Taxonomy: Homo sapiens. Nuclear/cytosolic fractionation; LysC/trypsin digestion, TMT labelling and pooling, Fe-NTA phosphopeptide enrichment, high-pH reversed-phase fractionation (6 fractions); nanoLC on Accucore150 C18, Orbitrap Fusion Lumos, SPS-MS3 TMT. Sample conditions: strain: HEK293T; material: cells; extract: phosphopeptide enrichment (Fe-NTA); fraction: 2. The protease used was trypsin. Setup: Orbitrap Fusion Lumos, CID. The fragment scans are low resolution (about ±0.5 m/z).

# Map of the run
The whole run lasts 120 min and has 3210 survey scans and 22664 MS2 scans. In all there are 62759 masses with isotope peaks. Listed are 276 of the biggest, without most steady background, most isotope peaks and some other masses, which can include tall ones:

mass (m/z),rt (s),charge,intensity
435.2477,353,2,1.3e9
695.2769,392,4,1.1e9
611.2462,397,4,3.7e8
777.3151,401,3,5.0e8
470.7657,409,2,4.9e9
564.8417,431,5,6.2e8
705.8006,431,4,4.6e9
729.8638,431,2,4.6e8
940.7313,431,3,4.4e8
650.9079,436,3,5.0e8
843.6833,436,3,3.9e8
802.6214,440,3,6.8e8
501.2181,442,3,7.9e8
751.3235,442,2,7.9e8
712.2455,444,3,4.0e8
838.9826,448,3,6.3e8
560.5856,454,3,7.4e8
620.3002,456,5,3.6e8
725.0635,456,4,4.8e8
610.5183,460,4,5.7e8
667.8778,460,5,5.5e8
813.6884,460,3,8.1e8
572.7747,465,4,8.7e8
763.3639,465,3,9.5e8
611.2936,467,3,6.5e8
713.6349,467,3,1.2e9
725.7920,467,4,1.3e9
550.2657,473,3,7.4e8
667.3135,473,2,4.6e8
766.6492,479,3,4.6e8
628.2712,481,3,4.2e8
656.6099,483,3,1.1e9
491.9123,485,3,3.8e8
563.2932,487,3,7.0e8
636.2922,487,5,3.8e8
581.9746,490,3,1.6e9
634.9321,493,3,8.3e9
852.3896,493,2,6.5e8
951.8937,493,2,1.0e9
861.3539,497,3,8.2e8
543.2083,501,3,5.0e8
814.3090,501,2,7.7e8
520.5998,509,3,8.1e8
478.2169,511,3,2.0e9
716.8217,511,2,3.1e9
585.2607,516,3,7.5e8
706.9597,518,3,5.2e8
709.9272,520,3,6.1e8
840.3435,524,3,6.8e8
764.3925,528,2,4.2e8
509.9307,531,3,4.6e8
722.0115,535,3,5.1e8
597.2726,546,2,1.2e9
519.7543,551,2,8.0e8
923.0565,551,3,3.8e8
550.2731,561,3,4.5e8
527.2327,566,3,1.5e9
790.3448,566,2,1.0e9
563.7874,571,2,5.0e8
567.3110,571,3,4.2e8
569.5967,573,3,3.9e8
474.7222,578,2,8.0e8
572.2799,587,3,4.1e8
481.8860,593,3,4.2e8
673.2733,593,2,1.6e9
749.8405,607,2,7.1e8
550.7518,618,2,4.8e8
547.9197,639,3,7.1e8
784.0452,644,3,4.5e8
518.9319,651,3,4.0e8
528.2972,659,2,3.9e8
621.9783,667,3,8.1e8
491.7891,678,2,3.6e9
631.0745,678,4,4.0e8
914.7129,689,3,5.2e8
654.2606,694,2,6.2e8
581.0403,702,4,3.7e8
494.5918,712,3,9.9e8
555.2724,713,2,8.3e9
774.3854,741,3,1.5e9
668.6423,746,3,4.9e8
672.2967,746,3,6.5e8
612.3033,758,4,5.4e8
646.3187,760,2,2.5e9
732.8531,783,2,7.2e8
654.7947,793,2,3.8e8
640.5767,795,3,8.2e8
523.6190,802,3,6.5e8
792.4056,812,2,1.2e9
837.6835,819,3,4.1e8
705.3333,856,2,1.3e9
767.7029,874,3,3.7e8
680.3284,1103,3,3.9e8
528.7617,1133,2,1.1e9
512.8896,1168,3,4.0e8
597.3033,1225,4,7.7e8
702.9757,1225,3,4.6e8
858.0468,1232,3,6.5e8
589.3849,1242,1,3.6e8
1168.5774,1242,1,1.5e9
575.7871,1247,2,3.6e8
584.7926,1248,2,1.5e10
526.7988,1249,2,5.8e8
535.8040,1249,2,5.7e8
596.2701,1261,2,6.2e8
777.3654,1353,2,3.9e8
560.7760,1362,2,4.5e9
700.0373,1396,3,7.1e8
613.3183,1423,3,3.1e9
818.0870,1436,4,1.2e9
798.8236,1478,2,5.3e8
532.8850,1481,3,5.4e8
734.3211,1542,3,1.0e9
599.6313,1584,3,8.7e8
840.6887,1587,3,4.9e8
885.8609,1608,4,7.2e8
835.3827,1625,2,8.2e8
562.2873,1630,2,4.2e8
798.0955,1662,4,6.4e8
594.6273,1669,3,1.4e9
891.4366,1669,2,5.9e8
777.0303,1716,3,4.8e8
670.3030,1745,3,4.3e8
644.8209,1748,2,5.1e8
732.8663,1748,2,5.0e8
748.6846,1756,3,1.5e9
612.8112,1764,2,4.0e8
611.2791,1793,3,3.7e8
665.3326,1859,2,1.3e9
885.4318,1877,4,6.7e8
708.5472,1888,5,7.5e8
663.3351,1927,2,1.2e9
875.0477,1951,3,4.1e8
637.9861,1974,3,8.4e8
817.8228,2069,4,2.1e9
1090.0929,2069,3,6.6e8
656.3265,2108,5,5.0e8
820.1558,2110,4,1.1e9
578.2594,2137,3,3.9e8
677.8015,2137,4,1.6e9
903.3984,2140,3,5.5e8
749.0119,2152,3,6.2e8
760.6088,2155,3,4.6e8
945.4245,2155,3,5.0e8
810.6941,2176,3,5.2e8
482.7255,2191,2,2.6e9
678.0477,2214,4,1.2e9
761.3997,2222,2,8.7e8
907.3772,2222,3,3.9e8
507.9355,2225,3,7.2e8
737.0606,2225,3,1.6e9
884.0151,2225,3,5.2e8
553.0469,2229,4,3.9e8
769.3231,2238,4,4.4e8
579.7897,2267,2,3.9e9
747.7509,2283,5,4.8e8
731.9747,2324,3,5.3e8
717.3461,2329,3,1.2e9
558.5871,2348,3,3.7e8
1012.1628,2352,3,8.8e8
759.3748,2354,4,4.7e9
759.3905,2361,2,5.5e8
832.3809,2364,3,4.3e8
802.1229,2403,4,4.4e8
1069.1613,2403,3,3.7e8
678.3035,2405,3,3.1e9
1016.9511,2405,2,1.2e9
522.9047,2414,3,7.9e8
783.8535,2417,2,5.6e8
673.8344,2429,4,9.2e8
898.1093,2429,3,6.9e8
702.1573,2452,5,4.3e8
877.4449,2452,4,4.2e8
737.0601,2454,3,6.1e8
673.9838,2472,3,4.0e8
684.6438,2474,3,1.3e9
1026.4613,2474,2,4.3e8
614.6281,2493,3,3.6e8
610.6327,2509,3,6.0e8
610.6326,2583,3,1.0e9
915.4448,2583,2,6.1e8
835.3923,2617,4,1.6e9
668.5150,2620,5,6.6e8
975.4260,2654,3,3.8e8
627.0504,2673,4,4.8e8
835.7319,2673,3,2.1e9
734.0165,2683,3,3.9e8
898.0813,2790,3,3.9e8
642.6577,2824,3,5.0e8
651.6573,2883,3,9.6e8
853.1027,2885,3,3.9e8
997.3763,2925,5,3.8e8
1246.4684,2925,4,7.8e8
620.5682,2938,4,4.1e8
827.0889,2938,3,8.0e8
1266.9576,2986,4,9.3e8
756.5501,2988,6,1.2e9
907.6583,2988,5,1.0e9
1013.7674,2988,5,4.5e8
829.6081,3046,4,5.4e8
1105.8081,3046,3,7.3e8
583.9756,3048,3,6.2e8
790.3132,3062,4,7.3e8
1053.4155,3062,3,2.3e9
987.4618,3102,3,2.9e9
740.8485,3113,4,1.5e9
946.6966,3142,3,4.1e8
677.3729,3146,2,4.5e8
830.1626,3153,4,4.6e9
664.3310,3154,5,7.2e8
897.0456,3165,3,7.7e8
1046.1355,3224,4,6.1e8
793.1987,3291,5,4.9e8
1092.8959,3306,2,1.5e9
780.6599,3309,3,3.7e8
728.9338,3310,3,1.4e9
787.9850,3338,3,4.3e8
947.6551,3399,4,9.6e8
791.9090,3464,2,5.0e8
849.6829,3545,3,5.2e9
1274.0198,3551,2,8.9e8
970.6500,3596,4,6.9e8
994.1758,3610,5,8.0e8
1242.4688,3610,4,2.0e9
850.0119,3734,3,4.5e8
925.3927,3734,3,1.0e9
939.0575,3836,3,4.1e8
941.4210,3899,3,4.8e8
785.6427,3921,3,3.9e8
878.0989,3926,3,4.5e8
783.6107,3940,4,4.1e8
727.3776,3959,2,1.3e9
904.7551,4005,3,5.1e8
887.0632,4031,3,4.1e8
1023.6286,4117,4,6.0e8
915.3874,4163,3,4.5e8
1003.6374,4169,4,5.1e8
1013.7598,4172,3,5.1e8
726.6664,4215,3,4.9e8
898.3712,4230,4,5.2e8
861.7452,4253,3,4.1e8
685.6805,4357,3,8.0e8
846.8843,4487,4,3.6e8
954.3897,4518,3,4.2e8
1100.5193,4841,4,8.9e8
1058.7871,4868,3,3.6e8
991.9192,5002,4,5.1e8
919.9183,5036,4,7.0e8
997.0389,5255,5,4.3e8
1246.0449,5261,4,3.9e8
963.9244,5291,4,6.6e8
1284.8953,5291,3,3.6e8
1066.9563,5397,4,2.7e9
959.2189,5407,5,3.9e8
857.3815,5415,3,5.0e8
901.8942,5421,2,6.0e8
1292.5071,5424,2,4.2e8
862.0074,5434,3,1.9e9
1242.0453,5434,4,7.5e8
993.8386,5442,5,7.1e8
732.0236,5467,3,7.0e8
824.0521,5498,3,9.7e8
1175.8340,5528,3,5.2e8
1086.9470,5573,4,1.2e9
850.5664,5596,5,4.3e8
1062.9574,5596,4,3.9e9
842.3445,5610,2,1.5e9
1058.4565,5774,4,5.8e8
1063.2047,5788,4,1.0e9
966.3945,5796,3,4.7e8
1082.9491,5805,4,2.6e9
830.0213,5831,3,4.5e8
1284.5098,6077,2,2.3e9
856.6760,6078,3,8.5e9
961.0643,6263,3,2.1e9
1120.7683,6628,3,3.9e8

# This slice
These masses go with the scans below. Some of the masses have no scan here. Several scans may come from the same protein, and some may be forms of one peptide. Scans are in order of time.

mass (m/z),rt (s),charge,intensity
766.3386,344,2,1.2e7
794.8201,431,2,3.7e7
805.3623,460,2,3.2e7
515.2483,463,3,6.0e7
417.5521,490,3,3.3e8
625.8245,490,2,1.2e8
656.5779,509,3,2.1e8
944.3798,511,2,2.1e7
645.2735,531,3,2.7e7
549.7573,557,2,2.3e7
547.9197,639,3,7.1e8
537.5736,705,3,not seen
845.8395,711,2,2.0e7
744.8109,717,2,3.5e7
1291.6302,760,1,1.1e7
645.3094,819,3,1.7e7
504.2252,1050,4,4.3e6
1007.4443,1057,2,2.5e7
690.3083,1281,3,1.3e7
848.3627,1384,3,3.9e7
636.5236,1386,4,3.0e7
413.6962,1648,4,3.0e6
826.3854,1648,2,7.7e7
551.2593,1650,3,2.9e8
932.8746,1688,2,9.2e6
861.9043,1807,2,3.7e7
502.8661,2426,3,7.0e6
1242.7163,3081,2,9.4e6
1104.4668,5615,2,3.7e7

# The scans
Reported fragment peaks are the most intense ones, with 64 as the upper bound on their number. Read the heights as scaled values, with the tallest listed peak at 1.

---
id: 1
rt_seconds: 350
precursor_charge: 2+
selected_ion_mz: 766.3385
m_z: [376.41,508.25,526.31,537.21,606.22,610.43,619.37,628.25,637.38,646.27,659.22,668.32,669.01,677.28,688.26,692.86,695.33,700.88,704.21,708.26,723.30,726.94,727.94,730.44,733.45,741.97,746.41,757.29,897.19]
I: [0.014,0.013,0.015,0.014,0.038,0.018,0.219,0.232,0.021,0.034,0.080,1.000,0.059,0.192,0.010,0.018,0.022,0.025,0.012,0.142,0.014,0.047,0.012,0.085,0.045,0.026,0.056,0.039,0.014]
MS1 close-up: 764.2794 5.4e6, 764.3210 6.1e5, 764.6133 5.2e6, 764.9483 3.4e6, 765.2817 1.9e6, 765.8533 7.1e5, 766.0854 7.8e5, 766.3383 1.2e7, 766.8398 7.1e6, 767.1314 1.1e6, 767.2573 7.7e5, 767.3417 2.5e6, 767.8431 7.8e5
Peak identities: 730.44 = y4 | 537.21 = b3-H3PO4 | 704.21 = b4-H3PO4 | 757.29 = precursor-H2O^2+
Peptide matches:
1. (tmt)-S(ph)AS(ph)S(ph)PRTK(tmt), 75%
2. none of these, 25%

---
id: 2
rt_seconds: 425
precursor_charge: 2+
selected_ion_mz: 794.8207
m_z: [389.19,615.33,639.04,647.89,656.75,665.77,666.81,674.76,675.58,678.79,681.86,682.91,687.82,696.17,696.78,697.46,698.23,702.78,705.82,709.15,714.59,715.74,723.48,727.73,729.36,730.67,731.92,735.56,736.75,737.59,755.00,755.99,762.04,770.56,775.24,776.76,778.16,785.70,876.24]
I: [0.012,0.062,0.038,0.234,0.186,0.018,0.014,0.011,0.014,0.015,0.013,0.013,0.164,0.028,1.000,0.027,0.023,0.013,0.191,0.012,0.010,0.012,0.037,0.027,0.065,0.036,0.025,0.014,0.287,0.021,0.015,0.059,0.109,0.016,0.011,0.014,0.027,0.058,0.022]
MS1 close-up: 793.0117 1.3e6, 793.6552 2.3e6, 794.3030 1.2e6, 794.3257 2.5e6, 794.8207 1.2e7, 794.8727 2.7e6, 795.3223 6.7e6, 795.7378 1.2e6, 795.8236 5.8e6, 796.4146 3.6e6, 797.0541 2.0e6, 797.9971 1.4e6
Peak identities: 615.33 = y5 | 876.24 = b5-H3PO4
Peptide matches:
1. (tmt)-SS(ph)RS(ph)S(ph)PELTR, 20%
2. (tmt)-S(ph)SRS(ph)S(ph)PELTR, 20%
3. (tmt)-S(ph)S(ph)RSS(ph)PELTR, 20%
4. none of these, 40%

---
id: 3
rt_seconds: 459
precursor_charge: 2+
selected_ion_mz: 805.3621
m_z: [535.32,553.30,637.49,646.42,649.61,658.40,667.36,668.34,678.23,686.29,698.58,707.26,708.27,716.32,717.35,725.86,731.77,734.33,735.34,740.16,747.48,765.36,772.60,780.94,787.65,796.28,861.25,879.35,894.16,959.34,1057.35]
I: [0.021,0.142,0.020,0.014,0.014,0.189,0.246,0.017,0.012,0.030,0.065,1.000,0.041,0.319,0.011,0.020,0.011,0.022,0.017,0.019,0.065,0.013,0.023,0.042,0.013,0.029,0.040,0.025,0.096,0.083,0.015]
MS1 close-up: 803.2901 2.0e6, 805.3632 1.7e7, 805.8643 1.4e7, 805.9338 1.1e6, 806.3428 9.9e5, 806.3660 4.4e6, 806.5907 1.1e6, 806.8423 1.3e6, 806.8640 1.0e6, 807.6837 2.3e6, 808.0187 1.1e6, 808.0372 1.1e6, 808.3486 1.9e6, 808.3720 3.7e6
Peak identities: 734.33 = y6 | 716.32 = y6-H2O | 959.34 = b5-H3PO4 | 553.30 = y5 or b2 | 796.28 = precursor-H2O^2+
Peptide matches:
1. (tmt)-S(ph)RS(ph)RT(ph)PPAIR, 55%
2. none of these, 45%

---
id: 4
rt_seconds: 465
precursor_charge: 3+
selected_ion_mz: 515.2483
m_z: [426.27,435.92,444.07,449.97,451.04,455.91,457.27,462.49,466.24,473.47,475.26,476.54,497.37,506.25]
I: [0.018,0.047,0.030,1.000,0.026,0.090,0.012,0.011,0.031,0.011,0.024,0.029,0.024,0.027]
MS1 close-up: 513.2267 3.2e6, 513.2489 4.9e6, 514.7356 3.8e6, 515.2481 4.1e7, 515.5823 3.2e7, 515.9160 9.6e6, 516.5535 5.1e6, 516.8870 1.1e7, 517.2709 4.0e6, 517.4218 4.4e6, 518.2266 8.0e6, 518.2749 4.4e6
Peak identities: nothing assigned
Peptide matches:
1. (tmt)-DGLPRT(ph)PS(ph)RR, 60%
2. none of these, 40%

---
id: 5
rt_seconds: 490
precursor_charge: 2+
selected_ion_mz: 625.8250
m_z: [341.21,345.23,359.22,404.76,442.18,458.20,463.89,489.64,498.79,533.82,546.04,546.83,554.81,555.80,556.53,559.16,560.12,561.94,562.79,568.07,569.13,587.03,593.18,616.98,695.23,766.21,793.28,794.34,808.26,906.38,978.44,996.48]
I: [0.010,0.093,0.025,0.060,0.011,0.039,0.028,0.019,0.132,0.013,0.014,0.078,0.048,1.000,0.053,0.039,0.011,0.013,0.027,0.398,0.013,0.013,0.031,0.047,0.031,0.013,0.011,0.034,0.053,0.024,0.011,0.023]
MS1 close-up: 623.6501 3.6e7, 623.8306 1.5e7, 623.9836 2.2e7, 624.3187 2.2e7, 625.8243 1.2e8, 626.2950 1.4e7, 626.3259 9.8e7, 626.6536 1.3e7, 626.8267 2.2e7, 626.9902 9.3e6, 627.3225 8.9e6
Peak identities: 359.22 = y3 +PSR | 906.38 = y7 | 345.23 = b1 +(tmt)-D | 458.20 = b2 +I | 442.18 = y4-H3PO4 | 695.23 = y6-H3PO4 | 404.76 = y7-H3PO4^2+ | 794.34 = b5-H3PO4 | 978.44 = b7-H3PO4 | 616.98 = precursor-H2O^2+
Peptide matches:
1. (tmt)-DIPRT(ph)PSR, 90%
2. (tmt)-DIPRTPS(ph)R, 5%

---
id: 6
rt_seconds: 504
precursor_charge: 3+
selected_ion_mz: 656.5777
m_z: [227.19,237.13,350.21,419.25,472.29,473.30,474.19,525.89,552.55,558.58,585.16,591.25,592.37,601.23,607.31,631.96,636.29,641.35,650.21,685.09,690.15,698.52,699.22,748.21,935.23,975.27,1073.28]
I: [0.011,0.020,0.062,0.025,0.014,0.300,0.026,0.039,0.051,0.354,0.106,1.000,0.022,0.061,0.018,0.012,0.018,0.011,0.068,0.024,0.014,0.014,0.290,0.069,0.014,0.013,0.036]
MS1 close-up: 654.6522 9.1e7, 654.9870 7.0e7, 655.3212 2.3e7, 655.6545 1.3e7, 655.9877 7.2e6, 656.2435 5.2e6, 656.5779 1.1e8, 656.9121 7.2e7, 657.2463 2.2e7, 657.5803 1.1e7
Peak identities: 473.30 = y2 +PK(tmt) | 237.13 = y2^2+ | 350.21 = y4^2+ +PE | 585.16 = y3-NH3 | 525.89 = y7-H3PO4^2+ | 419.25 = b6-H3PO4^2+ | 699.22 = y4 or b10-H3PO4^2+ | 474.19 = y2 isotope
Peptide matches:
1. (tmt)-AQS(ph)GS(ph)DS(ph)S(ph)PEPK(tmt), 75%
2. none of these, 25%

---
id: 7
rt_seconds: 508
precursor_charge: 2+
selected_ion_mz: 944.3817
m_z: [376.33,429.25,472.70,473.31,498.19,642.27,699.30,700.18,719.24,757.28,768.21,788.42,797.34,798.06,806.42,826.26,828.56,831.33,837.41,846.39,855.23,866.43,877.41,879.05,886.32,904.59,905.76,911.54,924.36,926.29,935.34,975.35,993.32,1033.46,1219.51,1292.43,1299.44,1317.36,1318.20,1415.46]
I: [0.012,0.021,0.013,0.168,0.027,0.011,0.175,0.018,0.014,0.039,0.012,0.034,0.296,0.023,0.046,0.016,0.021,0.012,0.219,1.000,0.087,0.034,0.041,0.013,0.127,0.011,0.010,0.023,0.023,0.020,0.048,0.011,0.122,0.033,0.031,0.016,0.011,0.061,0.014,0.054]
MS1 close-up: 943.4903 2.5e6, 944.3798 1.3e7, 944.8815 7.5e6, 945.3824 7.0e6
Peak identities: 376.33 = y1 +K(tmt) | 473.31 = y2 +P | 699.30 = y4 +PE | 866.43 = y5 +S(ph) | 1033.46 = y6 +S(ph) | 429.25 = b2 +(tmt)-AQ | 855.23 = b6 | 1415.46 = b10 | 498.19 = b3-H3PO4 | 642.27 = b5-H3PO4 | 757.28 = b6-H3PO4 | 837.41 = b6-H2O | 924.36 = b7-H3PO4 | 1317.36 = b10-H3PO4 | 700.18 = y4 isotope | 1318.20 = b10-H3PO4 isotope
Peptide matches:
1. (tmt)-AQS(ph)GSDS(ph)S(ph)PEPK(tmt), 90%
2. (tmt)-AQSGS(ph)DS(ph)S(ph)PEPK(tmt), 5%

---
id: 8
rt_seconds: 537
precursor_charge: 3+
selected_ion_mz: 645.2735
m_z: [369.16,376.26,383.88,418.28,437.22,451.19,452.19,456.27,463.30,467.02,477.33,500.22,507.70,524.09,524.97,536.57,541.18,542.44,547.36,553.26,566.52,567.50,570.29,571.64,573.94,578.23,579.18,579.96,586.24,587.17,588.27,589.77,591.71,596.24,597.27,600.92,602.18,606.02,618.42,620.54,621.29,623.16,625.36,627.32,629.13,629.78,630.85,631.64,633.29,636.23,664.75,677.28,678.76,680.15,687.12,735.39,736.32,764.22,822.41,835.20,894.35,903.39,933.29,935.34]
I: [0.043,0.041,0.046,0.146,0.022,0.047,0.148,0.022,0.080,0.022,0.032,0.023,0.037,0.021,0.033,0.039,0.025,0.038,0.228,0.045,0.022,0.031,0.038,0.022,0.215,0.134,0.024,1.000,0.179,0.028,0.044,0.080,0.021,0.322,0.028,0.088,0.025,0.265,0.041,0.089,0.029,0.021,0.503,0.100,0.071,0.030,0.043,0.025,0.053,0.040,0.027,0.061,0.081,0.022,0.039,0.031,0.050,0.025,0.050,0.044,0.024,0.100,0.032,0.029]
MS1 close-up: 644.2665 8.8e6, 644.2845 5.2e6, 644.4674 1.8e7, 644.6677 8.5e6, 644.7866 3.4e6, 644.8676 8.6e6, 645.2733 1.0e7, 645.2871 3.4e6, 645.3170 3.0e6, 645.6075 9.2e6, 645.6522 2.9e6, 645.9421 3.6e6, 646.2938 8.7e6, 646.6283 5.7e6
Peak identities: 376.26 = y1 +K(tmt) | 463.30 = y2 +S | 578.23 = y3 +D | 677.28 = y4 +V | 903.39 = y6 +PE | 452.19 = y6^2+ | 678.76 = b9^2+ | 933.29 = b6-H3PO4 | 579.96 = b8-H3PO4^2+ | 620.54 = b8-H2O^2+ or b8-NH3^2+ | 579.18 = y3 isotope
Peptide matches:
1. (tmt)-SRS(ph)GS(ph)S(ph)PEVDSK(tmt), 50%
2. (tmt)-S(ph)RSGS(ph)S(ph)PEVDSK(tmt), 35%
3. (tmt)-S(ph)RS(ph)GSS(ph)PEVDSK(tmt), 10%

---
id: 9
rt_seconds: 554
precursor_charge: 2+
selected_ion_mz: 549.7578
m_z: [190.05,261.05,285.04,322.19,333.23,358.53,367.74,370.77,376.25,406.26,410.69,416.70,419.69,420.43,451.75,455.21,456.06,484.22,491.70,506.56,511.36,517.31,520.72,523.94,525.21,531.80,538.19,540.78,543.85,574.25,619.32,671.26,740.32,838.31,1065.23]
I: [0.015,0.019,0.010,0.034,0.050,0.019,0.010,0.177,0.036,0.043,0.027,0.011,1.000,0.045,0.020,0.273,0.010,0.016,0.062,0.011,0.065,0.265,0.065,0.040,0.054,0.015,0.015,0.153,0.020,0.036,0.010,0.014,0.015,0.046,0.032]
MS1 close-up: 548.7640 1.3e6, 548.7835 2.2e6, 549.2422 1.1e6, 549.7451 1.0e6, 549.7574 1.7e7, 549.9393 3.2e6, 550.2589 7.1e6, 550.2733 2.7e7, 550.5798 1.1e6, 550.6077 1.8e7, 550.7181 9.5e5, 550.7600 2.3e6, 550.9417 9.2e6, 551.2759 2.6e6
Peak identities: 376.25 = y1 +K(tmt) | 574.25 = y3 +PT | 838.31 = y5 +PS(ph) | 419.69 = y5^2+ | 455.21 = y6^2+ +A | 525.21 = b4 | 322.19 = y4-H3PO4^2+ | 740.32 = y5-H3PO4 | 370.77 = y5-H3PO4^2+ | 410.69 = y5-H2O^2+ | 406.26 = y6-H3PO4^2+ | 523.94 = b5-H3PO4 | 540.78 = precursor-H2O^2+
Peptide matches:
1. (ac)-M(ox)APS(ph)PTK(tmt), 99%

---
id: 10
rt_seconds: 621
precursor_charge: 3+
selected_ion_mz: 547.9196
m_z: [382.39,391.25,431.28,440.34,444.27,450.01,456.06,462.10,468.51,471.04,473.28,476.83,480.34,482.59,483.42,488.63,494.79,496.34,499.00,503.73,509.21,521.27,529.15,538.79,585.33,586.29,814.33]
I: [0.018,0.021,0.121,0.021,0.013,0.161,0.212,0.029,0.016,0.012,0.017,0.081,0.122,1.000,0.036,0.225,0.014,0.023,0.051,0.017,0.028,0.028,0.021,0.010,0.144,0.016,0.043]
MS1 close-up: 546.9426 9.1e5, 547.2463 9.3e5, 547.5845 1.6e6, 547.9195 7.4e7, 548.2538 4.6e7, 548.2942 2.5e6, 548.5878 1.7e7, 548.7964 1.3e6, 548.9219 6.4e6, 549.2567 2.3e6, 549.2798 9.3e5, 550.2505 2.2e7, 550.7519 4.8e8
Peak identities: 585.33 = y5 | 462.10 = y7^2+ +RT(ph) | 496.34 = y8-H3PO4^2+ | 480.34 = b5-H3PO4^2+ | 586.29 = y5 isotope
Peptide matches:
1. (tmt)-S(ph)RS(ph)RT(ph)PLISR, 45%
2. (tmt)-SRS(ph)RT(ph)PLIS(ph)R, 5%
3. none of these, 50%

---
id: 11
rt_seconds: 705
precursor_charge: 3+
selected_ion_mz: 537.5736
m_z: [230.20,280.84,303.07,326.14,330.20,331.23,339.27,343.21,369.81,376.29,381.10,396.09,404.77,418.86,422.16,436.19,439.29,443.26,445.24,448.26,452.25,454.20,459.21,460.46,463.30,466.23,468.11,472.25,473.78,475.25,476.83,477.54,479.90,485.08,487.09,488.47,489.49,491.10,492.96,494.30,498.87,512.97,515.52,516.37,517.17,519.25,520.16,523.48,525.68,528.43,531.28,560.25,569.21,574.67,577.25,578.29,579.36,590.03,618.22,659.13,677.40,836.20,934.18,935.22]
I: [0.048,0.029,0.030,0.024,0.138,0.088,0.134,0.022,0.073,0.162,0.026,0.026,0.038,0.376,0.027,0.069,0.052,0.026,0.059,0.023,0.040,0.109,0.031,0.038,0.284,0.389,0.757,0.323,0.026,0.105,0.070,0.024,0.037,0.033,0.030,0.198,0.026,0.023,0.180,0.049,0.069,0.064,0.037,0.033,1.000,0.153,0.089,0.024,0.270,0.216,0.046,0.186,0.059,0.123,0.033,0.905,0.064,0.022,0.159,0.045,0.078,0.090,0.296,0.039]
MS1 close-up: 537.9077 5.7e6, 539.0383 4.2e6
Peak identities: 376.29 = y1 +K(tmt) | 463.30 = y2 +S | 578.29 = y3 +D | 677.40 = y4 +V | 339.27 = y4^2+ | 452.25 = y6^2+ +PE | 454.20 = b2 +(tmt)-S(ph)G | 934.18 = b6 | 517.17 = b7^2+ +V | 574.67 = b8^2+ +D | 618.22 = b9^2+ +S | 560.25 = y3-H2O | 436.19 = b2-H2O | 418.86 = b6-H3PO4^2+ | 525.68 = b8-H3PO4^2+ | 569.21 = b9-H3PO4^2+ | 468.11 = b6^2+ or b7-H3PO4^2+ | 935.22 = b6 isotope
Peptide matches:
1. (tmt)-S(ph)GSS(ph)PEVDSK(tmt), 90%
2. (tmt)-SGS(ph)S(ph)PEVDSK(tmt), 5%

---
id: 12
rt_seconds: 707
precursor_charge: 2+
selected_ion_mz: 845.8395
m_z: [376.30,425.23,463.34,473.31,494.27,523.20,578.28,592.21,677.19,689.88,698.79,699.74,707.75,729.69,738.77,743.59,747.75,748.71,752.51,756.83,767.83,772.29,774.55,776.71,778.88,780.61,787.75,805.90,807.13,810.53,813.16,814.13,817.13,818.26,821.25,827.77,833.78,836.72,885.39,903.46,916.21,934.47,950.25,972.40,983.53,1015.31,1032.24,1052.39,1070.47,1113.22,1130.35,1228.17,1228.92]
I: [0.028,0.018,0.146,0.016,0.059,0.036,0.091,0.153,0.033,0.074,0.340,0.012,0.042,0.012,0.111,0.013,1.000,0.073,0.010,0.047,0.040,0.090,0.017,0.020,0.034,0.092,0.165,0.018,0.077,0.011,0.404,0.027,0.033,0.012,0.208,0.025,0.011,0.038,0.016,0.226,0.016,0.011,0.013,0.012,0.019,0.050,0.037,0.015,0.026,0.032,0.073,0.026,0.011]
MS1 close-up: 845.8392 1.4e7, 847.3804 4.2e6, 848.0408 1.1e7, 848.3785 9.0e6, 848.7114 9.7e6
Relative to scan 11, the neutral mass is about 79.97 Da heavier. Shared peaks include scan 11's y1, y2, y3 and y4.
Peak identities: 376.30 = y1 +K(tmt) | 463.34 = y2 +S | 578.28 = y3 +D | 677.19 = y4 +V | 903.46 = y6 +PE | 1070.47 = y7 +S(ph) | 1113.22 = b7 | 1228.17 = b8 +D | 972.40 = y7-H3PO4 | 523.20 = b3-H3PO4 | 916.21 = b6-H3PO4 | 1015.31 = b7-H3PO4 | 1130.35 = b8-H3PO4 | 836.72 = precursor-H2O^2+
Peptide matches:
1. (tmt)-S(ph)GS(ph)S(ph)PEVDSK(tmt), 98%

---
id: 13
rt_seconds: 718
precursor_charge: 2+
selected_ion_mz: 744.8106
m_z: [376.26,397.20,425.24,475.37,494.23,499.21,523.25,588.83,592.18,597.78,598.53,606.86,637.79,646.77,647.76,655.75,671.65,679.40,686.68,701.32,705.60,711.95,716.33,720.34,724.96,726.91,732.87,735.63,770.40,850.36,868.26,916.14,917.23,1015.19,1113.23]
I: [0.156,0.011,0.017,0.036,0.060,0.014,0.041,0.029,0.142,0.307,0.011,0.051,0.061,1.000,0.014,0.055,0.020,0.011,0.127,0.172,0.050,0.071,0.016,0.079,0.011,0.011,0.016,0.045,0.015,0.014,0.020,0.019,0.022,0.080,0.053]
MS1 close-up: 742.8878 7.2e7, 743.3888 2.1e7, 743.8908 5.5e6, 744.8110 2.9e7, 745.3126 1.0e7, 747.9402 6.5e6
Peak identities: 376.26 = y1 +K(tmt) | 475.37 = y2 +V | 701.32 = y4 +PE | 1113.23 = b7 | 770.40 = y5-H3PO4 | 523.25 = b3-H3PO4 | 916.14 = b6-H3PO4 | 1015.19 = b7-H3PO4 | 735.63 = precursor-H2O^2+
Peptide matches:
1. (tmt)-S(ph)GS(ph)S(ph)PEVK(tmt), 99%

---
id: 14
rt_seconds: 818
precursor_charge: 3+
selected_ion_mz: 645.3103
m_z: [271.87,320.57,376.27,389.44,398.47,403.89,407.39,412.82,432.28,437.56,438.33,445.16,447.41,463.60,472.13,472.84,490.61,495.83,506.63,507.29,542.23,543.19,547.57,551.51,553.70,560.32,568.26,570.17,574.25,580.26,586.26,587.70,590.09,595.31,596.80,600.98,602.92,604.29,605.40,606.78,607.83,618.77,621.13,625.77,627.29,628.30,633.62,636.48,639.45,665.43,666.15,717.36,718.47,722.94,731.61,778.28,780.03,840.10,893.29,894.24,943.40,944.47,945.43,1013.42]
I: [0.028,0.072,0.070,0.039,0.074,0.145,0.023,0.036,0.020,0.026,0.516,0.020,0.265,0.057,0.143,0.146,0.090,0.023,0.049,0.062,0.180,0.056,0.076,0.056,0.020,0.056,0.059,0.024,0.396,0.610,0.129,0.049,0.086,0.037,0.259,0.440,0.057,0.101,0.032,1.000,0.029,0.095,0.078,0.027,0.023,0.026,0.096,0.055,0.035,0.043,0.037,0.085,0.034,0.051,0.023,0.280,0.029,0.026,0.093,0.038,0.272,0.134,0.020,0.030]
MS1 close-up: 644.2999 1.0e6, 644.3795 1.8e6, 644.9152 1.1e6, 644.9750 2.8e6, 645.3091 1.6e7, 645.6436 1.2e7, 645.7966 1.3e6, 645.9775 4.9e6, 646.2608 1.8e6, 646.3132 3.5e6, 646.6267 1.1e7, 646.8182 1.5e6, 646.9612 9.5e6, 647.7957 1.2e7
Peak identities: 376.27 = y1 +K(tmt) | 604.29 = y3 +NN | 717.36 = y4 +L | 943.40 = y6 +PE | 586.26 = y3-H2O | 542.23 = b3-H3PO4 | 893.29 = b6-H3PO4 | 447.41 = b6-H3PO4^2+ | 495.83 = b7-H3PO4^2+ | 560.32 = b8-H3PO4^2+ | 445.16 = a2 | 472.13 = y6^2+ or y2-H2O | 543.19 = b3-H3PO4 isotope | 605.40 = y3 isotope | 718.47 = y4 isotope | 894.24 = b6-H3PO4 isotope | 944.47 = y6 isotope
Peptide matches:
1. (tmt)-SRS(ph)PSS(ph)PELNNK(tmt), 60%
2. (tmt)-S(ph)RSPSS(ph)PELNNK(tmt), 15%
3. (tmt)-SRS(ph)PS(ph)SPELNNK(tmt), 10%

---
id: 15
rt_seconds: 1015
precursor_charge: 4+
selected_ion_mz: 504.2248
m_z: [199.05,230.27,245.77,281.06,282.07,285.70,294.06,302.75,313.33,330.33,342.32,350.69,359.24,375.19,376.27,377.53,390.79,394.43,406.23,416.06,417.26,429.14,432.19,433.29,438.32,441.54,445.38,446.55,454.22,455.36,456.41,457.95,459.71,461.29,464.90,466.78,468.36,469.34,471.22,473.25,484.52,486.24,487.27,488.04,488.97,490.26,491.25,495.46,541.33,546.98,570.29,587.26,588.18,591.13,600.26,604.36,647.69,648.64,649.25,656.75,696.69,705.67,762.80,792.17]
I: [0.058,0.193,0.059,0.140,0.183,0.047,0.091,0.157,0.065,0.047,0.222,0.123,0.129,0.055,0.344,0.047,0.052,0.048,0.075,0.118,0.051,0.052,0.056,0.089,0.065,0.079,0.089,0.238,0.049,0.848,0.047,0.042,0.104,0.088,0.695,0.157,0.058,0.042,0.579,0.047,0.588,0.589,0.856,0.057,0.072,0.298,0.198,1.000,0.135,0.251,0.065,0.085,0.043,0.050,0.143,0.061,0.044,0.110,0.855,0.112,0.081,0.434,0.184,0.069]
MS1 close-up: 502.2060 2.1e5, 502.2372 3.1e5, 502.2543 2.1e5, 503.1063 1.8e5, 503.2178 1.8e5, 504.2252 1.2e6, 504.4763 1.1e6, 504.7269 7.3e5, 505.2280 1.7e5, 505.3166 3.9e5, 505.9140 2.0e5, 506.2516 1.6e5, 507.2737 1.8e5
Peak identities: 376.27 = y1 +K(tmt) | 490.26 = y2 +N | 604.36 = y3 +N | 302.75 = y3^2+ | 649.25 = b8^2+ | 705.67 = b9^2+ +L | 587.26 = y3-NH3 | 455.36 = b2-H2O | 487.27 = b6-H3PO4^2+ | 600.26 = b8-H3PO4^2+ | 656.75 = b9-H3PO4^2+ | 445.38 = a2 | 359.24 = y1-NH3 or y4^2+ | 456.41 = b2-H2O isotope | 588.18 = y3-NH3 isotope
Peptide matches:
1. (tmt)-SRS(ph)PS(ph)S(ph)PELNNK(tmt), 55%
2. (tmt)-S(ph)RS(ph)PSS(ph)PELNNK(tmt), 30%
3. (tmt)-S(ph)RSPS(ph)S(ph)PELNNK(tmt), 10%

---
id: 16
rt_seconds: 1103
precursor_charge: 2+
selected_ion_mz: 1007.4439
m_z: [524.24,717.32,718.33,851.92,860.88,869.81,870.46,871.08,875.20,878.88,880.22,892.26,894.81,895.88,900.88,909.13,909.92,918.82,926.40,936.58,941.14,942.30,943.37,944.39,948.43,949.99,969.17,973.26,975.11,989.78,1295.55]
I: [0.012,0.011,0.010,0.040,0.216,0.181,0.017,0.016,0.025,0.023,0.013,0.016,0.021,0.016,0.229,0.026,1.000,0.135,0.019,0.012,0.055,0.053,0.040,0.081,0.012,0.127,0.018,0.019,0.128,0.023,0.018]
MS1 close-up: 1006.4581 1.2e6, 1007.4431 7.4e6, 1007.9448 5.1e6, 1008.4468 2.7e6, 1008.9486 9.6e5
Peak identities: 973.26 = b6-H3PO4
Peptide matches:
1. (tmt)-S(ph)RS(ph)PSS(ph)PELNNK(tmt), 25%
2. (tmt)-SRS(ph)PS(ph)S(ph)PELNNK(tmt), 25%
3. (tmt)-S(ph)RSPS(ph)S(ph)PELNNK(tmt), 5%
4. none of these, 45%

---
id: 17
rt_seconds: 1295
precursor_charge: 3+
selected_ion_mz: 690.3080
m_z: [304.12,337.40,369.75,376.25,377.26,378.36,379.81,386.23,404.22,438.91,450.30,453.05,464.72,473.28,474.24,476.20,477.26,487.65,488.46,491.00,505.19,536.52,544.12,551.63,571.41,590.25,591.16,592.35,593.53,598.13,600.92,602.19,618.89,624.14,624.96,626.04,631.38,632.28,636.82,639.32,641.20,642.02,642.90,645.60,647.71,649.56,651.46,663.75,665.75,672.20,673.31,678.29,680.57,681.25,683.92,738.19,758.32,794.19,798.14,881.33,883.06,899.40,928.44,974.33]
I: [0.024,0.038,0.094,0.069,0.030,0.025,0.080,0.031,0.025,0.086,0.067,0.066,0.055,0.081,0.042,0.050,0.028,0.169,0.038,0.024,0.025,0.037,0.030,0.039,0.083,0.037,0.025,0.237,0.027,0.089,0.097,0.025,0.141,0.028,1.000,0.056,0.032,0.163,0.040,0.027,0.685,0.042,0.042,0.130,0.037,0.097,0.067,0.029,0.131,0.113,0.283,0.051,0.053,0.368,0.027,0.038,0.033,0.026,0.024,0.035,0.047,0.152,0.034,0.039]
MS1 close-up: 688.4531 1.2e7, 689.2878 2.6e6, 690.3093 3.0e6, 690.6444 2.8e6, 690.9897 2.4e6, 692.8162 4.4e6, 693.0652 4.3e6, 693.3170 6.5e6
Peak identities: 376.25 = y1 +K(tmt) | 505.19 = y2 +E | 673.31 = y4 +PA | 899.40 = y6 +PE | 450.30 = y6^2+ | 386.23 = b1 +(tmt)-R | 632.28 = b3-H2O | 639.32 = b4-H3PO4 | 453.05 = b6-H3PO4^2+ | 624.96 = b8-H2O^2+ | 649.56 = b9-H3PO4^2+
Peptide matches:
1. (tmt)-RS(ph)PSVS(ph)S(ph)PEPAEK(tmt), 55%
2. (tmt)-RSPS(ph)VS(ph)S(ph)PEPAEK(tmt), 40%

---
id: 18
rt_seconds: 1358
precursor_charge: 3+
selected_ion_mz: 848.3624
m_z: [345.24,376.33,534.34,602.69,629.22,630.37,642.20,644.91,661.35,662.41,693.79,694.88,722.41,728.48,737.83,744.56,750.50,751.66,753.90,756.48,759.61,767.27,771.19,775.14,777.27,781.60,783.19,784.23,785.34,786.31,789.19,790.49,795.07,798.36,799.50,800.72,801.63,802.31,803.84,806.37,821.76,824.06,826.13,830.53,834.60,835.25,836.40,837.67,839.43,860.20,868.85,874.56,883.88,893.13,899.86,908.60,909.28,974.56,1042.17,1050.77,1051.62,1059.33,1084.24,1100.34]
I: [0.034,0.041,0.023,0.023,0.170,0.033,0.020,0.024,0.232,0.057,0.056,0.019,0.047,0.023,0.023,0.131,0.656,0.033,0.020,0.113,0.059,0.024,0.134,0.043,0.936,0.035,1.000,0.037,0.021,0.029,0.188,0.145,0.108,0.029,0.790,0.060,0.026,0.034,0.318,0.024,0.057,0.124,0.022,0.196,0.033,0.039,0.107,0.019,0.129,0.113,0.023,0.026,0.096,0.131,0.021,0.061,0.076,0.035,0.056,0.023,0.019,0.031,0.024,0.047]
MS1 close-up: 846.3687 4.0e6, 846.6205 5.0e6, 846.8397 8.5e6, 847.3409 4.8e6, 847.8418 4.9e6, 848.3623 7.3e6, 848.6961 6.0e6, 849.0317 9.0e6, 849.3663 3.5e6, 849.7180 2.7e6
Peak identities: 376.33 = y1 +K(tmt) | 661.35 = y4 +PGM | 1059.33 = y8 | 345.24 = b1 +(tmt)-D | 744.56 = b6 | 786.31 = b12^2+ | 874.56 = y7-H3PO4 | 899.86 = y14-H3PO4^2+ | 629.22 = b5-H2O | 693.79 = b11-H3PO4^2+ | 777.27 = b12-H2O^2+ | 893.13 = b15-H3PO4^2+ | 630.37 = b5-H2O isotope | 662.41 = y4 isotope
Peptide matches:
1. (tmt)-DGSGTPS(ph)RHS(ph)LSGSS(ph)PGMK(tmt), 30%
2. (tmt)-DGSGT(ph)PSRHS(ph)LSGSS(ph)PGMK(tmt), 30%
3. (tmt)-DGS(ph)GTPSRHS(ph)LSGSS(ph)PGMK(tmt), 10%
4. none of these, 30%

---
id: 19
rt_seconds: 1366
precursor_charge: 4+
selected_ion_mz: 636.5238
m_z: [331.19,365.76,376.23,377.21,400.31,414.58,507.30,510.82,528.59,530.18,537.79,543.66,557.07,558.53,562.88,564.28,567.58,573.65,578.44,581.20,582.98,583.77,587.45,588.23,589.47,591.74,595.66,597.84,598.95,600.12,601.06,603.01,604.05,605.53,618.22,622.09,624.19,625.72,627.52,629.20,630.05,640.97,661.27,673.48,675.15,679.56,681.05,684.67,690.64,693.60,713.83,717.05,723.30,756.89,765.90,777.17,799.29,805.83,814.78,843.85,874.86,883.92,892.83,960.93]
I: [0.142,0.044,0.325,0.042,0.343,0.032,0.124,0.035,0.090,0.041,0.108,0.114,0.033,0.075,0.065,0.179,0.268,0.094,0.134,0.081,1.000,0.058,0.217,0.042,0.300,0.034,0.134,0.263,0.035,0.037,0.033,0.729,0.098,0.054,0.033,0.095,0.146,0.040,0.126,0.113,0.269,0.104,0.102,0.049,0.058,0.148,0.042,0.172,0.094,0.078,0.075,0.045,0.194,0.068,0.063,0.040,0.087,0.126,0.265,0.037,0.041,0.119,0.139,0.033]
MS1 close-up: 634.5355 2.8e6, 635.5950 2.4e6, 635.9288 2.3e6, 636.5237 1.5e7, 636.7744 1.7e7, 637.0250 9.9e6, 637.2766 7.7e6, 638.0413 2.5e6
Peak identities: 376.23 = y1 +K(tmt) | 507.30 = y2 +M | 564.28 = y3 +G | 661.27 = y4 +P | 331.19 = y4^2+ | 603.01 = b9^2+ | 814.78 = b13^2+ | 365.76 = y5-H3PO4^2+ | 629.20 = b5-H3PO4 | 765.90 = b13-H3PO4^2+ | 805.83 = b13-H2O^2+ | 892.83 = b15-H3PO4^2+ | 537.79 = y9-H3PO4^2+ or b13-H2O^3+ | 377.21 = y1 isotope
Peptide matches:
1. (tmt)-DGSGT(ph)PSRHS(ph)LSGSS(ph)PGMK(tmt), 25%
2. (tmt)-DGSGT(ph)PS(ph)RHSLSGSS(ph)PGMK(tmt), 20%
3. (tmt)-DGS(ph)GTPSRHS(ph)LSGSS(ph)PGMK(tmt), 10%
4. (tmt)-DGSGTPS(ph)RHS(ph)LSGSS(ph)PGMK(tmt), 10%
5. none of these, 35%

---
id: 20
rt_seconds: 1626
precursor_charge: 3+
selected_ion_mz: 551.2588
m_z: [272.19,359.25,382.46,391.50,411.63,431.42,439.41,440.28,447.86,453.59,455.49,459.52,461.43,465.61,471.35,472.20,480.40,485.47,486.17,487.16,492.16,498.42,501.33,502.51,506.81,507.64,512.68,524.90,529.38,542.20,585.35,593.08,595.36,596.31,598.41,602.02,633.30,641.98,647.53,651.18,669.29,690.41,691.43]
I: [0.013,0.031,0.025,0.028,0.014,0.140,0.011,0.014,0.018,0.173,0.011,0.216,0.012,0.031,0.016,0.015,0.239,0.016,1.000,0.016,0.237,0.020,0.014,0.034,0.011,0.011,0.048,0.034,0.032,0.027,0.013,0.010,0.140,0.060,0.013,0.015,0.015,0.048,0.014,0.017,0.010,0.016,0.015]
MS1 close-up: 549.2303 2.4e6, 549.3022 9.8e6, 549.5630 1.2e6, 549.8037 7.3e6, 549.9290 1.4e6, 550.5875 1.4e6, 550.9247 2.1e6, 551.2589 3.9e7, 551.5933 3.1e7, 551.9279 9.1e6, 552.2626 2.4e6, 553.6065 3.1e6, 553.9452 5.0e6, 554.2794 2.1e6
Peak identities: 595.36 = y5 | 641.98 = b8-H3PO4^2+ | 480.40 = b5-H3PO4^2+ or y4-H2O | 596.31 = y5 isotope
Peptide matches:
1. (tmt)-S(ph)RS(ph)RT(ph)PLLPR, 95%

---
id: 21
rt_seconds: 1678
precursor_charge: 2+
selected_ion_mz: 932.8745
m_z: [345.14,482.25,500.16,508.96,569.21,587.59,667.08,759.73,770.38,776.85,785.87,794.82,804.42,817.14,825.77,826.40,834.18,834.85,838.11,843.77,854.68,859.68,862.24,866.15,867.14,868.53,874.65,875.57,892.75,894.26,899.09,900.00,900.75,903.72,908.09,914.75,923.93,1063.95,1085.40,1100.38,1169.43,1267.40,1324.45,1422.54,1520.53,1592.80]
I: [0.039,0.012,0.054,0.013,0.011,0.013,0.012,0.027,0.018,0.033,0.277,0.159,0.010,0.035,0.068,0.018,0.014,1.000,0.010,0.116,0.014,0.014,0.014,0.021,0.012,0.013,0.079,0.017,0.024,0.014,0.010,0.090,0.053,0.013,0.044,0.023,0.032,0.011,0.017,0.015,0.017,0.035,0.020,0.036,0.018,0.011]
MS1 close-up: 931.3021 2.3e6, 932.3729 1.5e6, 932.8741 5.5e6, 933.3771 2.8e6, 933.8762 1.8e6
Peak identities: 500.16 = y4 | 345.14 = b1 +(tmt)-D | 569.21 = y5-H3PO4 | 1422.54 = y11-H3PO4 | 770.38 = b5-H3PO4 | 1100.38 = b7-H3PO4 | 1267.40 = b8-H3PO4 | 923.93 = precursor-H2O^2+
Peptide matches:
1. (tmt)-DS(ph)RSLS(ph)YS(ph)PVER, 45%
2. (tmt)-DSRS(ph)LS(ph)YS(ph)PVER, 30%
3. (tmt)-DS(ph)RSLSY(ph)S(ph)PVER, 5%
4. none of these, 20%

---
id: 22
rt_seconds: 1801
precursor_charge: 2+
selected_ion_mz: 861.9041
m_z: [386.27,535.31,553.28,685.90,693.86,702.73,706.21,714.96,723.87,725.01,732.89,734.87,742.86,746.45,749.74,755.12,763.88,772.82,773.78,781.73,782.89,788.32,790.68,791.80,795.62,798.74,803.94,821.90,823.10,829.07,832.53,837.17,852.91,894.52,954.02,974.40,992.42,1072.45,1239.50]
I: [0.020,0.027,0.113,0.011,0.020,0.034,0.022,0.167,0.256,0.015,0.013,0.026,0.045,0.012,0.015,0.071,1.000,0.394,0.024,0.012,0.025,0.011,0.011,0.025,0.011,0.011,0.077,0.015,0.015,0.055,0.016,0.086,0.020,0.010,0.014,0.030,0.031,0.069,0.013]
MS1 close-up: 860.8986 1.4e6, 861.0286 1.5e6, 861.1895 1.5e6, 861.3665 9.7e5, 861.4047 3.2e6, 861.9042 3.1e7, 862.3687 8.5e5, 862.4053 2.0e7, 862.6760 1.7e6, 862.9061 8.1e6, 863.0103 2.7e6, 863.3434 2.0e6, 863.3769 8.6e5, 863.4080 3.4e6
Peak identities: 386.27 = b1 +(tmt)-R | 553.28 = b2 or y5 | 852.91 = precursor-H2O^2+
Peptide matches:
1. (tmt)-RS(ph)LT(ph)RS(ph)PPAIR, 60%
2. none of these, 40%

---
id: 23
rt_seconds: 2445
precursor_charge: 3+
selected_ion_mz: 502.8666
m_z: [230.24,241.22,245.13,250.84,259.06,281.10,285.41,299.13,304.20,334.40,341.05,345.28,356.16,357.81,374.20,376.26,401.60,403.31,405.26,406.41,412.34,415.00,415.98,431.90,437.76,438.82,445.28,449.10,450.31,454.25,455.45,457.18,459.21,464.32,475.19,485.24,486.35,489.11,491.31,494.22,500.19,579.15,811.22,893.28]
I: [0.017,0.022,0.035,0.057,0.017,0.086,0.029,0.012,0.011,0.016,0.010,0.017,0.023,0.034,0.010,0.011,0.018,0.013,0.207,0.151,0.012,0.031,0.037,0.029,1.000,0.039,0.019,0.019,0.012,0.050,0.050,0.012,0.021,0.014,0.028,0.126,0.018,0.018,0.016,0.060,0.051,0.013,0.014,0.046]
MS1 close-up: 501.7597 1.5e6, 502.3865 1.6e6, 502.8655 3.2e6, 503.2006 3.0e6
Peak identities: 500.19 = y4 | 250.84 = y4^2+ | 415.98 = y6^2+ +YS(ph) | 285.41 = y5-H3PO4^2+ | 455.45 = b5-H3PO4^2+
Peptide matches:
1. (tmt)-S(ph)LS(ph)YS(ph)PVER, 55%
2. none of these, 45%

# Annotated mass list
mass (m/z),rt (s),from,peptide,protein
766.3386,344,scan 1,(tmt)-S(ph)AS(ph)S(ph)PRTK(tmt) (uncertain),"SRRM2, if the peptide is right"
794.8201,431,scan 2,(tmt)-SS(ph)RS(ph)S(ph)PELTR (only a guess),"SRRM2, if the peptide is right"
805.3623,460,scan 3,(tmt)-S(ph)RS(ph)RT(ph)PPAIR (uncertain),"SRRM2, if the peptide is right"
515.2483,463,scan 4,(tmt)-DGLPRT(ph)PS(ph)RR (uncertain),"SRRM2, if the peptide is right"
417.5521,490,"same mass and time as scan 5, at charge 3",(tmt)-DIPRT(ph)PSR (site uncertain),SRRM2
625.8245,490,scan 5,(tmt)-DIPRT(ph)PSR (site uncertain),SRRM2
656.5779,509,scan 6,(tmt)-AQS(ph)GS(ph)DS(ph)S(ph)PEPK(tmt) (uncertain),"SRRM2, if the peptide is right"
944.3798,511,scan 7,(tmt)-AQS(ph)GSDS(ph)S(ph)PEPK(tmt) (site uncertain),SRRM2
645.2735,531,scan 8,(tmt)-SRS(ph)GS(ph)S(ph)PEVDSK(tmt) (site uncertain),SRRM2
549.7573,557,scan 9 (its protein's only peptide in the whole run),(ac)-M(ox)APS(ph)PTK(tmt),RNPS1 (or a close relative) (rests on one peptide)
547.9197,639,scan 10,(tmt)-S(ph)RS(ph)RT(ph)PLISR (only a guess),"SRRM2, if the peptide is right"
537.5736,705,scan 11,(tmt)-S(ph)GSS(ph)PEVDSK(tmt) (site uncertain),SRRM2
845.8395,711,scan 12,(tmt)-S(ph)GS(ph)S(ph)PEVDSK(tmt),SRRM2
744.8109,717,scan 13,(tmt)-S(ph)GS(ph)S(ph)PEVK(tmt),SRRM2
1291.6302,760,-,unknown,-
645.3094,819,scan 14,(tmt)-SRS(ph)PSS(ph)PELNNK(tmt) (site uncertain),SRRM2
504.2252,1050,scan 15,(tmt)-SRS(ph)PS(ph)S(ph)PELNNK(tmt) (site uncertain),SRRM2
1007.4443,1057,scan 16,(tmt)-S(ph)RS(ph)PSS(ph)PELNNK(tmt) (only a guess),"SRRM2, if the peptide is right"
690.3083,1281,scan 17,(tmt)-RS(ph)PSVS(ph)S(ph)PEPAEK(tmt) (site uncertain),SRRM2
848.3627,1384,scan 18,(tmt)-DGSGTPS(ph)RHS(ph)LSGSS(ph)PGMK(tmt) (only a guess),"SRRM2, if the peptide is right"
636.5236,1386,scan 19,(tmt)-DGSGT(ph)PSRHS(ph)LSGSS(ph)PGMK(tmt) (only a guess),"SRRM2, if the peptide is right"
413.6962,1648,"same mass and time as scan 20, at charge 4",(tmt)-S(ph)RS(ph)RT(ph)PLLPR,SRRM2
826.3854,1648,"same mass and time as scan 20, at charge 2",(tmt)-S(ph)RS(ph)RT(ph)PLLPR,SRRM2
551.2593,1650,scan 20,(tmt)-S(ph)RS(ph)RT(ph)PLLPR,SRRM2
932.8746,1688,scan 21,(tmt)-DS(ph)RSLS(ph)YS(ph)PVER (site uncertain),SRRM2
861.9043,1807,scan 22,(tmt)-RS(ph)LT(ph)RS(ph)PPAIR (uncertain),"SRRM2, if the peptide is right"
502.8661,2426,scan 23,(tmt)-S(ph)LS(ph)YS(ph)PVER (uncertain),"SRRM2, if the peptide is right"
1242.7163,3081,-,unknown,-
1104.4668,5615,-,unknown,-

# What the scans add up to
- Scans 5, 7, 8, 11, 12, 13, 14, 15, 17, 20 and 21: 9 peptides of Serine/arginine repetitive matrix protein 2 (SRRM2, Q9UQ35). These scans cover residues 1468-1475, 1497-1508, 1577-1588, 1598-1605, 1614-1625, 1726-1738, 2030-2039 and 2687-2698 of its 2752 residues. Scans 1, 2, 3, 4, 6, 10, 16, 18, 19, 22 and 23 may belong here too.